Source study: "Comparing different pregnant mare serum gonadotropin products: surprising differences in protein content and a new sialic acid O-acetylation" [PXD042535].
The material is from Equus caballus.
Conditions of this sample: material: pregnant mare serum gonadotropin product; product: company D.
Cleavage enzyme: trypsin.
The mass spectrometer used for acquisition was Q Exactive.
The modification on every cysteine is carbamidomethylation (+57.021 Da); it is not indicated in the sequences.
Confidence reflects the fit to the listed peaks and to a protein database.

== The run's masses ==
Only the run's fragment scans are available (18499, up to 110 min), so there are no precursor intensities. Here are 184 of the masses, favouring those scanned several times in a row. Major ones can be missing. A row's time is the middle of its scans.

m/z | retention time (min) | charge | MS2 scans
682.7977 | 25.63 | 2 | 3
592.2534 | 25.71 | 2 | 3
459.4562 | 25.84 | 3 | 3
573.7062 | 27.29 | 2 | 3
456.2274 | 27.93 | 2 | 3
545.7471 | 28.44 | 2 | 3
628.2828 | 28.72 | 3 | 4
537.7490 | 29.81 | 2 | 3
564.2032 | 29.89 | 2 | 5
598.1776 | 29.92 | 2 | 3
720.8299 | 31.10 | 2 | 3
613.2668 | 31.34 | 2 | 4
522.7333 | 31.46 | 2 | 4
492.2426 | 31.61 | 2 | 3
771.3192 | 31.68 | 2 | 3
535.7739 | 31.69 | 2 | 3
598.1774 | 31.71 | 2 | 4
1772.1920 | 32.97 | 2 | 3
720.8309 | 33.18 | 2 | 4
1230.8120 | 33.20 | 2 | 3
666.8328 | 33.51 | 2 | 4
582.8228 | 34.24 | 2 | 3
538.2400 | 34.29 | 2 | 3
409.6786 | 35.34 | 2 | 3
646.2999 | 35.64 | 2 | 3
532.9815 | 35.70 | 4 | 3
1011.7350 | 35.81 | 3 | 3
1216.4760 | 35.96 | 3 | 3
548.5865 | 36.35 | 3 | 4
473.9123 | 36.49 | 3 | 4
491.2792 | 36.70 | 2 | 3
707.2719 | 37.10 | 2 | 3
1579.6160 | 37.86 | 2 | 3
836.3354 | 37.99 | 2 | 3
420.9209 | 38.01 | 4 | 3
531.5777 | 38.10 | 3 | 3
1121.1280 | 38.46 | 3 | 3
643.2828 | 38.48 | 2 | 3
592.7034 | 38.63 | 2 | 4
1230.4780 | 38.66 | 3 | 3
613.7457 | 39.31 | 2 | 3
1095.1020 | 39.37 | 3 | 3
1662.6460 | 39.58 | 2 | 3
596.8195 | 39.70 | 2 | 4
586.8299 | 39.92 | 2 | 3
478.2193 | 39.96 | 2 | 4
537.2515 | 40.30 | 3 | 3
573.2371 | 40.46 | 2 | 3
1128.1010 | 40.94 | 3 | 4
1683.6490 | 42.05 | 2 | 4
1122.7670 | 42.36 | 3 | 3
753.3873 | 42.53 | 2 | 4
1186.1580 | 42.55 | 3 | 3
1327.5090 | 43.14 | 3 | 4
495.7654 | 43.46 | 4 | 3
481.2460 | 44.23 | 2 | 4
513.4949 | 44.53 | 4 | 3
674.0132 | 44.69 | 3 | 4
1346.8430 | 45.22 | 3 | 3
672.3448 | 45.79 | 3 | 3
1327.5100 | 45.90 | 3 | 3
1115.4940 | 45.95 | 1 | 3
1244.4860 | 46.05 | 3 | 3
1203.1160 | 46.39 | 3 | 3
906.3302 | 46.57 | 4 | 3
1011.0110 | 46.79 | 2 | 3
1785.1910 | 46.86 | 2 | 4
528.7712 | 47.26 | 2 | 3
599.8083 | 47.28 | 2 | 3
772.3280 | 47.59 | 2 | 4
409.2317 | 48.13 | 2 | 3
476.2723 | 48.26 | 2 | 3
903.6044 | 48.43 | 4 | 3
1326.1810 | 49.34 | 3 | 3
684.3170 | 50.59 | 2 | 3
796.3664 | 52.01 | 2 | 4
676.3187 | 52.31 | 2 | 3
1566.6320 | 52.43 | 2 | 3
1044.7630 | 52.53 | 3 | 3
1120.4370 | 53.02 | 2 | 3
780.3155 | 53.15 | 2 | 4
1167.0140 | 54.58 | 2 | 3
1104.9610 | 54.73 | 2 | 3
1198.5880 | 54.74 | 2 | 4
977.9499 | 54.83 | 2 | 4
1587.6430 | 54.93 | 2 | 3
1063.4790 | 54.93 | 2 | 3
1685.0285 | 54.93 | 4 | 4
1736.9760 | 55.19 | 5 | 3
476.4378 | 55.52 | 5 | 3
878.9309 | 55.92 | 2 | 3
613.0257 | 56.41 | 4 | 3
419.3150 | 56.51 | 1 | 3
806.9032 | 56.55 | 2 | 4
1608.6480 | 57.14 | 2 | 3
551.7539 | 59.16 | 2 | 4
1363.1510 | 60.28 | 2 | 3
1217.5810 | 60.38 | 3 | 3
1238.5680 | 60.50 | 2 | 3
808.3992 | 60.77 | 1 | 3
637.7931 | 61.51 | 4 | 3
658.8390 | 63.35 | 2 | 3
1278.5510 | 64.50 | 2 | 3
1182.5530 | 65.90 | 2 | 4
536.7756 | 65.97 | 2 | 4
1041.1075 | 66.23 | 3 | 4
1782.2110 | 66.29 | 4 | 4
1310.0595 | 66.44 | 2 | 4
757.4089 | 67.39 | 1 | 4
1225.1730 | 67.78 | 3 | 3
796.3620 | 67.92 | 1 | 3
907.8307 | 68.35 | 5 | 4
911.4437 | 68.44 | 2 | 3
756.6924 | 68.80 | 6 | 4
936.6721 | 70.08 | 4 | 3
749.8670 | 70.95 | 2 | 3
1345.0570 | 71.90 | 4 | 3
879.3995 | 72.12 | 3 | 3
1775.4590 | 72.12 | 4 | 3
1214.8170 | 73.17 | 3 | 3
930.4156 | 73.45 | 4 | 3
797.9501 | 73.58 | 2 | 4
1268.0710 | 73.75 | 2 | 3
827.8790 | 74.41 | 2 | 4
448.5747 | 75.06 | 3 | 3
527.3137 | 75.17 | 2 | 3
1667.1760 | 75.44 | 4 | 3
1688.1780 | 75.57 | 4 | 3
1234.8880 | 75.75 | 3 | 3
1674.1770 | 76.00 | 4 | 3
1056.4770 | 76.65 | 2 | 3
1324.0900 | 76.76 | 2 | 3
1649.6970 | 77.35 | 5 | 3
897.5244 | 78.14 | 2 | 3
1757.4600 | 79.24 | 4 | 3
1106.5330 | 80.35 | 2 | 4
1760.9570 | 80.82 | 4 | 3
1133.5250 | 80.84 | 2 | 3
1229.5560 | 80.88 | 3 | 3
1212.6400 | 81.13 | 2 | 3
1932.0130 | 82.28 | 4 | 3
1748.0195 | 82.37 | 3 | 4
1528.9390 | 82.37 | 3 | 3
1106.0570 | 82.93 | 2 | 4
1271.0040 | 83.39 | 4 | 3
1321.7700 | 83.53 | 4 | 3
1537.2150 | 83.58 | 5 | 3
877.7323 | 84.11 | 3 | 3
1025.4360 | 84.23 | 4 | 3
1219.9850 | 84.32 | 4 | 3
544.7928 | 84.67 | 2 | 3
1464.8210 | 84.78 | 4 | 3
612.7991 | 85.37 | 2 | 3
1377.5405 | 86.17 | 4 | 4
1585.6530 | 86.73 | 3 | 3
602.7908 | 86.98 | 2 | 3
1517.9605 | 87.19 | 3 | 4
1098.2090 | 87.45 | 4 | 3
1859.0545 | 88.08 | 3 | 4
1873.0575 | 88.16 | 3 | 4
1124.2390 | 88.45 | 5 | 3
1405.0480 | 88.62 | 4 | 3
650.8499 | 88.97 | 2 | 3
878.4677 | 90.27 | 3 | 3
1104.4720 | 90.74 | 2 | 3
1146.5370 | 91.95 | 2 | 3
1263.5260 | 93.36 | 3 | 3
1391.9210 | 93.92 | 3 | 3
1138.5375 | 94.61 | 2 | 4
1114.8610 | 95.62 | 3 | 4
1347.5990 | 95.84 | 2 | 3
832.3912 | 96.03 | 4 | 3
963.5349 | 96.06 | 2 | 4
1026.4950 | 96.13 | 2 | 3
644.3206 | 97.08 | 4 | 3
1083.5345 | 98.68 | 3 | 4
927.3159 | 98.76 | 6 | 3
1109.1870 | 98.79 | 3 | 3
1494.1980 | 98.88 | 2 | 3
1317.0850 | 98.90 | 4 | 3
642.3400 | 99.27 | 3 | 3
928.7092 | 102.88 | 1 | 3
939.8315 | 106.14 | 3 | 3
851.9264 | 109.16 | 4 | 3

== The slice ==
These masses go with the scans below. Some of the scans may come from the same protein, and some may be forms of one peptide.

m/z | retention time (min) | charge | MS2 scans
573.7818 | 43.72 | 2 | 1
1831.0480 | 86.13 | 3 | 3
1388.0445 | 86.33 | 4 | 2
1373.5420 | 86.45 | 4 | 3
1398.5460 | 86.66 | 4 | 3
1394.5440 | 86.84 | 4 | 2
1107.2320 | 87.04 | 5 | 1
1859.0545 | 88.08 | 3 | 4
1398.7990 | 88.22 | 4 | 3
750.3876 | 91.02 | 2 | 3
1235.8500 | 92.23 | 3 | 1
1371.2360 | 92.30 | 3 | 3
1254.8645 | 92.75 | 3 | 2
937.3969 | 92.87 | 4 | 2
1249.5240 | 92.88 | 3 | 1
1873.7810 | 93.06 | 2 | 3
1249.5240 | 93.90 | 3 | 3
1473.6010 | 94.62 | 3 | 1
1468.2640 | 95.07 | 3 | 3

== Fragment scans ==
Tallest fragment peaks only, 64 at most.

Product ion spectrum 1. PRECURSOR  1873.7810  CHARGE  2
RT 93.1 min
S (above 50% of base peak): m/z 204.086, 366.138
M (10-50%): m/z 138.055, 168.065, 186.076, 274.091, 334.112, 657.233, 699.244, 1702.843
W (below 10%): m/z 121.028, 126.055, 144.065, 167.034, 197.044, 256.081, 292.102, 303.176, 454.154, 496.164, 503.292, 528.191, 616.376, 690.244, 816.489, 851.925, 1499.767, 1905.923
Assignment: CVYN[+2245.7990]FSILTVQR as its M+1 isotope
ID confidence: 90%
Could also be: nothing close
From: Lipocalin/cytosolic fatty-acid binding domain-containing protein (LOC100050100, A0A9L0RPN5)
Annotated peaks:
- 138.055: ox HexNAc fragment
- 144.065: ox HexNAc fragment
- 168.065: ox HexNAc-2H2O
- 186.076: ox HexNAc-H2O
- 204.086: ox HexNAc
- 274.091: ox NeuAc-H2O
- 292.102: ox NeuAc
- 303.176: y2
- 366.138: ox HexHexNAc
- 503.292: y4
- 528.191: ox Hex2HexNAc
- 616.376: y5
- 657.233: ox HexHexNAcNeuAc
- 816.489: y7
- 851.925: Y1²⁺
- 1499.767: Y0
- 1702.843: Y1
- 1905.923: Y2

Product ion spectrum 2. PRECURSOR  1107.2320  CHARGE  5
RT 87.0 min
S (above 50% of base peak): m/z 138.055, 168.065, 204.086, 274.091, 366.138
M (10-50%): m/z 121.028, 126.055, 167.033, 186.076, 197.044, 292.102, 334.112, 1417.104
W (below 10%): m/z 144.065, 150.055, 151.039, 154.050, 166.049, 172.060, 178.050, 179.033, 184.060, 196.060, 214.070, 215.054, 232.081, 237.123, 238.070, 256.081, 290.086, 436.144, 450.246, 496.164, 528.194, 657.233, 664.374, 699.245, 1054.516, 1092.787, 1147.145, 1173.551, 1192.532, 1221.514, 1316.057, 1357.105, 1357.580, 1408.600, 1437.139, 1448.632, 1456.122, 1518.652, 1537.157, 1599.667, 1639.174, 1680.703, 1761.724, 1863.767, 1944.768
Assignment: unidentified

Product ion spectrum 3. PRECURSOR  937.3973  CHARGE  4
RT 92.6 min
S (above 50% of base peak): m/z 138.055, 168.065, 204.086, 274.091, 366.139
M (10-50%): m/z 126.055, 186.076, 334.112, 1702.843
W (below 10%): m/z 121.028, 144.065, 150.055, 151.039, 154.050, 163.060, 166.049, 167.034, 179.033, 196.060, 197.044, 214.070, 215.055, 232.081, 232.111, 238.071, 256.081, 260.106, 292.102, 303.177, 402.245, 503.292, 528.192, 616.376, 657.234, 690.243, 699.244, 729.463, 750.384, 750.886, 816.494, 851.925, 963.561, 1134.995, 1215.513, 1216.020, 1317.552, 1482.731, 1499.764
Assignment: CVYN[+2245.7990]FSILTVQR as its M+1 isotope
ID confidence: 90%
Could also be: nothing close
From: Lipocalin/cytosolic fatty-acid binding domain-containing protein (LOC100050100, A0A9L0RPN5)
Annotated peaks:
- 138.055: ox HexNAc fragment
- 144.065: ox HexNAc fragment
- 168.065: ox HexNAc-2H2O
- 186.076: ox HexNAc-H2O
- 204.086: ox HexNAc
- 232.111: a2
- 260.106: b2
- 274.091: ox NeuAc-H2O
- 292.102: ox NeuAc
- 303.177: y2
- 366.139: ox HexHexNAc
- 402.245: y3
- 503.292: y4
- 528.192: ox Hex2HexNAc
- 616.376: y5
- 657.234: ox HexHexNAcNeuAc
- 729.463: y6
- 750.384: Y0²⁺
- 750.886: Y0²⁺ isotope
- 816.494: y7
- 851.925: Y1²⁺
- 963.561: y8
- 1499.764: Y0
- 1702.843: Y1

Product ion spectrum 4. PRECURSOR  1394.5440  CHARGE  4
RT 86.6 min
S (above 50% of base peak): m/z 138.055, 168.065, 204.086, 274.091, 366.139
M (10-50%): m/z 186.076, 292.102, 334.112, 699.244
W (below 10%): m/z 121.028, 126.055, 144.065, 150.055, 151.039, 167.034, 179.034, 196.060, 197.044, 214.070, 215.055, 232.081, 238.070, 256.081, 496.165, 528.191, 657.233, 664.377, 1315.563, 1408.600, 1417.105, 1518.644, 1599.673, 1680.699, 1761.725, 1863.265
Assignment: unknown

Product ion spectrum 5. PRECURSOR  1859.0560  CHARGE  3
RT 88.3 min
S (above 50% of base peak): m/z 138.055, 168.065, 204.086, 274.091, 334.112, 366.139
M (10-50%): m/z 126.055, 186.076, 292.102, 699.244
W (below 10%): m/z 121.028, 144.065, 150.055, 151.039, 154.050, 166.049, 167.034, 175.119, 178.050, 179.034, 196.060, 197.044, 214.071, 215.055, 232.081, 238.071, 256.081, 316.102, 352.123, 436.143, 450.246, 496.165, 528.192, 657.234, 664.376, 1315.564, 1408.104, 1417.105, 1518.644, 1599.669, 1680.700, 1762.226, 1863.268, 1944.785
Assignment: no reliable match

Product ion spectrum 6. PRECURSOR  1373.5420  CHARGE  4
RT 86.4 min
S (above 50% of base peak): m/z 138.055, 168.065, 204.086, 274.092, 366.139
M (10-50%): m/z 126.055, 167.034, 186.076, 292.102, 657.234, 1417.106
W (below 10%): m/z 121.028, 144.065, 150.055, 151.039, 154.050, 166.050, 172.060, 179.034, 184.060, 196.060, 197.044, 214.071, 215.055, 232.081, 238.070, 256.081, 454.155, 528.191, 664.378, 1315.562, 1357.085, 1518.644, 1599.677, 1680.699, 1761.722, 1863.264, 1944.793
Assignment: unidentified

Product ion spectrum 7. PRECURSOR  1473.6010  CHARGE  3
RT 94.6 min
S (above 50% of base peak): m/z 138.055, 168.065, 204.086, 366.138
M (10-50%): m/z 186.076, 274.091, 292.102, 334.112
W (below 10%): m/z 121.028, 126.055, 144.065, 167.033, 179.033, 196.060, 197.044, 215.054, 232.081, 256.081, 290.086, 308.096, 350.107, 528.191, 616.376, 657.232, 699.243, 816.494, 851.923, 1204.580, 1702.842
Assignment: unknown

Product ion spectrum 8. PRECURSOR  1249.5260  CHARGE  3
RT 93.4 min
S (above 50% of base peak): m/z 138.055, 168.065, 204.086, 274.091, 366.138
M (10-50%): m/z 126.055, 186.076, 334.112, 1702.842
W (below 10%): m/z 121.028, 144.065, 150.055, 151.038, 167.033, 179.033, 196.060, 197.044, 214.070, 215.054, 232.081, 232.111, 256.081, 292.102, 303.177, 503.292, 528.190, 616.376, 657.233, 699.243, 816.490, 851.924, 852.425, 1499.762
Assignment: CVYN[+2245.7990]FSILTVQR as its M+1 isotope
ID confidence: 90%
Could also be: nothing close
From: Lipocalin/cytosolic fatty-acid binding domain-containing protein (LOC100050100, A0A9L0RPN5)
Annotated peaks:
- 138.055: ox HexNAc fragment
- 144.065: ox HexNAc fragment
- 168.065: ox HexNAc-2H2O
- 186.076: ox HexNAc-H2O
- 204.086: ox HexNAc
- 232.111: a2
- 274.091: ox NeuAc-H2O
- 292.102: ox NeuAc
- 303.177: y2
- 366.138: ox HexHexNAc
- 503.292: y4
- 528.190: ox Hex2HexNAc
- 616.376: y5
- 657.233: ox HexHexNAcNeuAc
- 816.490: y7
- 851.924: Y1²⁺
- 852.425: Y1²⁺ isotope
- 1499.762: Y0
- 1702.842: Y1

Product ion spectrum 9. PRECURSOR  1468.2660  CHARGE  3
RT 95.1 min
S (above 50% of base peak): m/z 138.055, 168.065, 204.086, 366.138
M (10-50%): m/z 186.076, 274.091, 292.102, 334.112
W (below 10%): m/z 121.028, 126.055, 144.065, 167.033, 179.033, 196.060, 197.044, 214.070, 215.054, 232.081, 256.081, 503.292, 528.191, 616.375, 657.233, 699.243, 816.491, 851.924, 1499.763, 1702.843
Assignment: CVYN[+2902.0266]FSILTVQR as its M+1 isotope
ID confidence: 90%
Could also be: nothing close
From: Lipocalin/cytosolic fatty-acid binding domain-containing protein (LOC100050100, A0A9L0RPN5)
Annotated peaks:
- 138.055: ox HexNAc fragment
- 144.065: ox HexNAc fragment
- 168.065: ox HexNAc-2H2O
- 186.076: ox HexNAc-H2O
- 204.086: ox HexNAc
- 274.091: ox NeuAc-H2O
- 292.102: ox NeuAc
- 366.138: ox HexHexNAc
- 503.292: y4
- 528.191: ox Hex2HexNAc
- 616.375: y5
- 657.233: ox HexHexNAcNeuAc
- 816.491: y7
- 851.924: Y1²⁺
- 1499.763: Y0
- 1702.843: Y1

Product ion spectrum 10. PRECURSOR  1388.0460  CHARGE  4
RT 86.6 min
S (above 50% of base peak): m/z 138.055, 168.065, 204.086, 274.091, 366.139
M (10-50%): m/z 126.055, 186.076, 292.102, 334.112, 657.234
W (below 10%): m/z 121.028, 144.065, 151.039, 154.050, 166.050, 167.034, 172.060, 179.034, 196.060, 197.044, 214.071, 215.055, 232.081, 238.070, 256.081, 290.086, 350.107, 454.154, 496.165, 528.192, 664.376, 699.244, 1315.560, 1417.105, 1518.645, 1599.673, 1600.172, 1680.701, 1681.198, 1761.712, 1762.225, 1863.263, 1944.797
Assignment: not identified

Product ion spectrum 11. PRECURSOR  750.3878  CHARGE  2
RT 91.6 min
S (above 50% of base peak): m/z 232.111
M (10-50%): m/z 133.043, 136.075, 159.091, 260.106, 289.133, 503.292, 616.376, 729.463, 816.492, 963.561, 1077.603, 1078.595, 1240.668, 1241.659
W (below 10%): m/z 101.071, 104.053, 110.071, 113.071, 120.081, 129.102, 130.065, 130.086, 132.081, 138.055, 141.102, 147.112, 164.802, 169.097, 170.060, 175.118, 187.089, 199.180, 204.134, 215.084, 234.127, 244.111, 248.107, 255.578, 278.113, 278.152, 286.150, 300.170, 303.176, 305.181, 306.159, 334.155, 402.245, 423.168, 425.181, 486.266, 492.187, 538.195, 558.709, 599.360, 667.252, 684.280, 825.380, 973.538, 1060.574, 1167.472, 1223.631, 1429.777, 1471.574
Assignment: CVYNFSILTVQR
ID confidence: 99%
Could also be: nothing close
From: Lipocalin/cytosolic fatty-acid binding domain-containing protein (LOC100050100, A0A9L0RPN5)
Annotated peaks:
- 101.071: Imm-Q
- 120.081: Imm-F
- 133.043: a1
- 136.075: Imm-Y
- 175.118: y1
- 232.111: a2
- 260.106: b2
- 278.113: internal YN
- 286.150: y2-NH3
- 303.176: y2
- 402.245: y3
- 423.168: b3
- 425.181: internal YNF
- 486.266: y4-NH3
- 503.292: y4
- 616.376: y5
- 667.252: b5-NH3
- 684.280: b5
- 729.463: y6
- 816.492: y7
- 963.561: y8
- 1060.574: y9-NH3
- 1077.603: y9
- 1223.631: y10-NH3
- 1240.668: y10

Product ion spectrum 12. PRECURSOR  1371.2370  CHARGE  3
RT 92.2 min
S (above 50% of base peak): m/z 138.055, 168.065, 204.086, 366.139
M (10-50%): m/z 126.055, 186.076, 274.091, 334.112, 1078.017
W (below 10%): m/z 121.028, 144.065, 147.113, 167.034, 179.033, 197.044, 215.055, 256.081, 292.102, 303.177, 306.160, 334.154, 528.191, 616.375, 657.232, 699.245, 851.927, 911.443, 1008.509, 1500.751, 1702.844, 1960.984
Assignment: no peptide assigned

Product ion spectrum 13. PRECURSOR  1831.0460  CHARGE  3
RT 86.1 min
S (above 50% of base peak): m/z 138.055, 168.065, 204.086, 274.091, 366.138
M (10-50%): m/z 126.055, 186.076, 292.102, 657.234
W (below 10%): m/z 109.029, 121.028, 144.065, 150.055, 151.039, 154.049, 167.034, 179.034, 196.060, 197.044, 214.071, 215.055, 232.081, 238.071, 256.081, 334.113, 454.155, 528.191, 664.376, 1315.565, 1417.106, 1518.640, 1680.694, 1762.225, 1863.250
Assignment: no confident match

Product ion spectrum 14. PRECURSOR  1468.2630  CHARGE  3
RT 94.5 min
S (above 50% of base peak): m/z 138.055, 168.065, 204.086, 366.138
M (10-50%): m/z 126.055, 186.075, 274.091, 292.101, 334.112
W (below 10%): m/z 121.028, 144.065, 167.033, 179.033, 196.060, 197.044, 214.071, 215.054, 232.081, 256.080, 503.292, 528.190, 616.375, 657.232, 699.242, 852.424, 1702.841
Assignment: none found

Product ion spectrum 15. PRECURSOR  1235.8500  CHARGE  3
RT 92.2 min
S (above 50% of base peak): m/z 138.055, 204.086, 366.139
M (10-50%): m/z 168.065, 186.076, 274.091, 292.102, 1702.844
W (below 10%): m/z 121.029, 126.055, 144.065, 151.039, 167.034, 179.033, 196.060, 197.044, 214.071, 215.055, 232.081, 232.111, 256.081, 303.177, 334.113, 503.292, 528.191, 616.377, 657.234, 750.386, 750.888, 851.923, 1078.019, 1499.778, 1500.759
Assignment: CVYN[+2204.7724]FSILTVQR as its M+1 isotope
ID confidence: 90%
Could also be: nothing close
From: Lipocalin/cytosolic fatty-acid binding domain-containing protein (LOC100050100, A0A9L0RPN5)
Annotated peaks:
- 138.055: ox HexNAc fragment
- 144.065: ox HexNAc fragment
- 168.065: ox HexNAc-2H2O
- 186.076: ox HexNAc-H2O
- 204.086: ox HexNAc
- 232.111: a2
- 274.091: ox NeuAc-H2O
- 292.102: ox NeuAc
- 303.177: y2
- 366.139: ox HexHexNAc
- 503.292: y4
- 528.191: ox Hex2HexNAc
- 616.377: y5
- 657.234: ox HexHexNAcNeuAc
- 750.386: Y0²⁺
- 750.888: Y0²⁺ isotope
- 851.923: Y1²⁺
- 1499.778: Y0
- 1702.844: Y1

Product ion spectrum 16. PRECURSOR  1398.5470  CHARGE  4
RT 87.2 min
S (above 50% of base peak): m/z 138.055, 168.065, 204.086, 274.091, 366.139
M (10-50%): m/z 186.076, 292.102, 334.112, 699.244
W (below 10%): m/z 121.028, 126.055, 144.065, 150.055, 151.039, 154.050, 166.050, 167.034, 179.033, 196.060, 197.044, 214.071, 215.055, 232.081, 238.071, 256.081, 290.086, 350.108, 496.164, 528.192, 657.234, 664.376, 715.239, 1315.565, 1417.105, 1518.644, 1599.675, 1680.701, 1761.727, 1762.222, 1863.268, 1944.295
Assignment: unidentified

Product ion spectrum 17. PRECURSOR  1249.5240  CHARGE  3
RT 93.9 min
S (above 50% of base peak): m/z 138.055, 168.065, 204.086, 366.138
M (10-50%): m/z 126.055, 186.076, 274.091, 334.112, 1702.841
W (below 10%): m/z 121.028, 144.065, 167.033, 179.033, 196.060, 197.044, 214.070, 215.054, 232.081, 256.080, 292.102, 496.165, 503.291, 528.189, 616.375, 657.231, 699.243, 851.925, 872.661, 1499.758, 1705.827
Assignment: none found

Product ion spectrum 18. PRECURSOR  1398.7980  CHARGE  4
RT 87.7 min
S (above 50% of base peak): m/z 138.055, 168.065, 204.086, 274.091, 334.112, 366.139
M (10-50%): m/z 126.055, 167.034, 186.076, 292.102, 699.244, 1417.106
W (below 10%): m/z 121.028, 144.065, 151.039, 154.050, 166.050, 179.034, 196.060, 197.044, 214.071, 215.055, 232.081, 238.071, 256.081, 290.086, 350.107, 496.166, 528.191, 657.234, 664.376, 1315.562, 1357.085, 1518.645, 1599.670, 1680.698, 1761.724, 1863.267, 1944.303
Assignment: unassigned

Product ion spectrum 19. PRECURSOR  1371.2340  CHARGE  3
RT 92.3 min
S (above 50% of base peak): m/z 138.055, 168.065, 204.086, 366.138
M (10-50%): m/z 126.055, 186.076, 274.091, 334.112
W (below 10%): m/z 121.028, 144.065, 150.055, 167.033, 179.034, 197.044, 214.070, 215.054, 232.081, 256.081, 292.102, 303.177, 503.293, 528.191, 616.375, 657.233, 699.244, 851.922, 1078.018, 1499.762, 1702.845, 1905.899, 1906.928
Assignment: CVYN[+2610.9312]FSILTVQR as its M+1 isotope
ID confidence: 90%
Could also be: nothing close
From: Lipocalin/cytosolic fatty-acid binding domain-containing protein (LOC100050100, A0A9L0RPN5)
Annotated peaks:
- 138.055: ox HexNAc fragment
- 144.065: ox HexNAc fragment
- 168.065: ox HexNAc-2H2O
- 186.076: ox HexNAc-H2O
- 204.086: ox HexNAc
- 274.091: ox NeuAc-H2O
- 292.102: ox NeuAc
- 303.177: y2
- 366.138: ox HexHexNAc
- 503.293: y4
- 528.191: ox Hex2HexNAc
- 616.375: y5
- 657.233: ox HexHexNAcNeuAc
- 851.922: Y1²⁺
- 1499.762: Y0
- 1702.845: Y1
- 1905.899: Y2

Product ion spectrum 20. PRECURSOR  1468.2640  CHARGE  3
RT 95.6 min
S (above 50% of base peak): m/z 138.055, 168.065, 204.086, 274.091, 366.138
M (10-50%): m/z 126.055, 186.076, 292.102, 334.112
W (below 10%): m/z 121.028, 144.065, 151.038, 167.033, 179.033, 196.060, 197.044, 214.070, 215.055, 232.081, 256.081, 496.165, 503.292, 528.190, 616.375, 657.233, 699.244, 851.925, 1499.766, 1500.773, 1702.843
Assignment: no confident match

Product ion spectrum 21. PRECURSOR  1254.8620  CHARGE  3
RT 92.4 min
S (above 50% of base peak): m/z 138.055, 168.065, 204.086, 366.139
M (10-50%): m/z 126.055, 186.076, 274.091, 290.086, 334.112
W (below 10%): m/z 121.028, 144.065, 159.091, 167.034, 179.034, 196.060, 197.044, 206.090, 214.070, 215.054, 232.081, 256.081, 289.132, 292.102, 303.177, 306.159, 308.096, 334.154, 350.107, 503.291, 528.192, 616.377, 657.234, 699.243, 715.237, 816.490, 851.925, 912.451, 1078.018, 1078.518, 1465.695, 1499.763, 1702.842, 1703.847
Assignment: CVYN[+2261.7939]FSILTVQR as its M+1 isotope
ID confidence: 90%
Could also be: nothing close
From: Lipocalin/cytosolic fatty-acid binding domain-containing protein (LOC100050100, A0A9L0RPN5)
Annotated peaks:
- 138.055: ox HexNAc fragment
- 144.065: ox HexNAc fragment
- 168.065: ox HexNAc-2H2O
- 186.076: ox HexNAc-H2O
- 204.086: ox HexNAc
- 274.091: ox NeuAc-H2O
- 290.086: ox NeuGc-H2O
- 292.102: ox NeuAc
- 303.177: y2
- 308.096: ox NeuGc
- 366.139: ox HexHexNAc
- 503.291: y4
- 528.192: ox Hex2HexNAc
- 616.377: y5
- 657.234: ox HexHexNAcNeuAc
- 816.490: y7
- 851.925: Y1²⁺
- 1499.763: Y0
- 1702.842: Y1
- 1703.847: Y1 isotope

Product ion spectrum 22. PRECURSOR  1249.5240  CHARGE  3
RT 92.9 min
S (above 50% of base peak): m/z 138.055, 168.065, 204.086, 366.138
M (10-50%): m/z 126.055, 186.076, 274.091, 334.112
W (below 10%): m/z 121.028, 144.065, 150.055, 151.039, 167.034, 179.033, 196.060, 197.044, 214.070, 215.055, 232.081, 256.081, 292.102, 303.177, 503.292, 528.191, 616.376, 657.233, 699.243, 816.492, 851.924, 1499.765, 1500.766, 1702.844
Assignment: CVYN[+2245.7990]FSILTVQR as its M+1 isotope
ID confidence: 90%
Could also be: nothing close
From: Lipocalin/cytosolic fatty-acid binding domain-containing protein (LOC100050100, A0A9L0RPN5)
Annotated peaks:
- 138.055: ox HexNAc fragment
- 144.065: ox HexNAc fragment
- 168.065: ox HexNAc-2H2O
- 186.076: ox HexNAc-H2O
- 204.086: ox HexNAc
- 274.091: ox NeuAc-H2O
- 292.102: ox NeuAc
- 303.177: y2
- 366.138: ox HexHexNAc
- 503.292: y4
- 528.191: ox Hex2HexNAc
- 616.376: y5
- 657.233: ox HexHexNAcNeuAc
- 816.492: y7
- 851.924: Y1²⁺
- 1499.765: Y0
- 1500.766: Y0 isotope
- 1702.844: Y1

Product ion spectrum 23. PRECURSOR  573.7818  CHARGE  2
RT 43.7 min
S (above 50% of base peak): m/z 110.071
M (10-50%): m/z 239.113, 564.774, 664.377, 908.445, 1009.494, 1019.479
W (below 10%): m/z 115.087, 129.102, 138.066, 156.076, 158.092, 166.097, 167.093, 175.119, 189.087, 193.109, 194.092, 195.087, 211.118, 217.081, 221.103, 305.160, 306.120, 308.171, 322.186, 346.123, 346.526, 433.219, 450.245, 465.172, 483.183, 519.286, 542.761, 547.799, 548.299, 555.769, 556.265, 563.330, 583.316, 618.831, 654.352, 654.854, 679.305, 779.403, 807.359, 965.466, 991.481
Assignment: HTEDTIQFR
ID confidence: 99%
Could also be: nothing close
From: Lipocalin/cytosolic fatty-acid binding domain-containing protein (LOC100050100, A0A9L0RPN5)
Annotated peaks:
- 110.071: Imm-H
- 158.092: y1-NH3
- 175.119: y1
- 189.087: internal DT-CO
- 211.118: a2
- 217.081: internal DT
- 221.103: b2-H2O
- 239.113: b2
- 305.160: y2-NH3
- 322.186: y2
- 346.123: internal TED
- 433.219: y3-NH3
- 450.245: y3
- 465.172: b4-H2O
- 483.183: b4
- 563.330: y4
- 564.774: p-H2O²⁺
- 664.377: y5
- 679.305: b6-H2O
- 779.403: y6
- 807.359: b7-H2O
- 908.445: y7
- 991.481: y8-H2O
- 1009.494: y8

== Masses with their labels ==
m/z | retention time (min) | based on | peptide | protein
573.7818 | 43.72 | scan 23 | HTEDTIQFR | Lipocalin/cytosolic fatty-acid binding domain-containing protein (A0A9L0RPN5)
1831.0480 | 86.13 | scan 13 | unknown | -
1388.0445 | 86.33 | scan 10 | unknown | -
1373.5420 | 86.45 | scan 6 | unknown | -
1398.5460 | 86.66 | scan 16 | unknown | -
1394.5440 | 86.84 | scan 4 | unknown | -
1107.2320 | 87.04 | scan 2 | unknown | -
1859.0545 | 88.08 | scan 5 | unknown | -
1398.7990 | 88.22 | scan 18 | unknown | -
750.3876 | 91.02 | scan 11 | CVYNFSILTVQR | Lipocalin/cytosolic fatty-acid binding domain-containing protein (A0A9L0RPN5)
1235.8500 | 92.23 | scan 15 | CVYN[+2204.7724]FSILTVQR as its M+1 isotope | Lipocalin/cytosolic fatty-acid binding domain-containing protein (A0A9L0RPN5)
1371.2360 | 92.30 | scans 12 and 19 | CVYN[+2610.9312]FSILTVQR as its M+1 isotope | Lipocalin/cytosolic fatty-acid binding domain-containing protein (A0A9L0RPN5)
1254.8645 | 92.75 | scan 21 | CVYN[+2261.7939]FSILTVQR as its M+1 isotope | Lipocalin/cytosolic fatty-acid binding domain-containing protein (A0A9L0RPN5)
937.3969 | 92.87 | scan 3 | CVYN[+2245.7990]FSILTVQR as its M+1 isotope | Lipocalin/cytosolic fatty-acid binding domain-containing protein (A0A9L0RPN5)
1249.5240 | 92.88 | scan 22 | CVYN[+2245.7990]FSILTVQR as its M+1 isotope | Lipocalin/cytosolic fatty-acid binding domain-containing protein (A0A9L0RPN5)
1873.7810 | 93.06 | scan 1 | CVYN[+2245.7990]FSILTVQR as its M+1 isotope | Lipocalin/cytosolic fatty-acid binding domain-containing protein (A0A9L0RPN5)
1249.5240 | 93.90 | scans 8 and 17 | CVYN[+2245.7990]FSILTVQR as its M+1 isotope | Lipocalin/cytosolic fatty-acid binding domain-containing protein (A0A9L0RPN5)
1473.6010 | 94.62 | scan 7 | unknown | -
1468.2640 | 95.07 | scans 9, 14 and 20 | CVYN[+2902.0266]FSILTVQR as its M+1 isotope | Lipocalin/cytosolic fatty-acid binding domain-containing protein (A0A9L0RPN5)

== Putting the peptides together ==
- Scans 1, 3, 8, 9, 11, 15, 19, 21, 22 and 23: 2 peptides of Lipocalin/cytosolic fatty-acid binding domain-containing protein (LOC100050100, A0A9L0RPN5). These scans cover residues 73-81 and 90-101 of its 201 residues.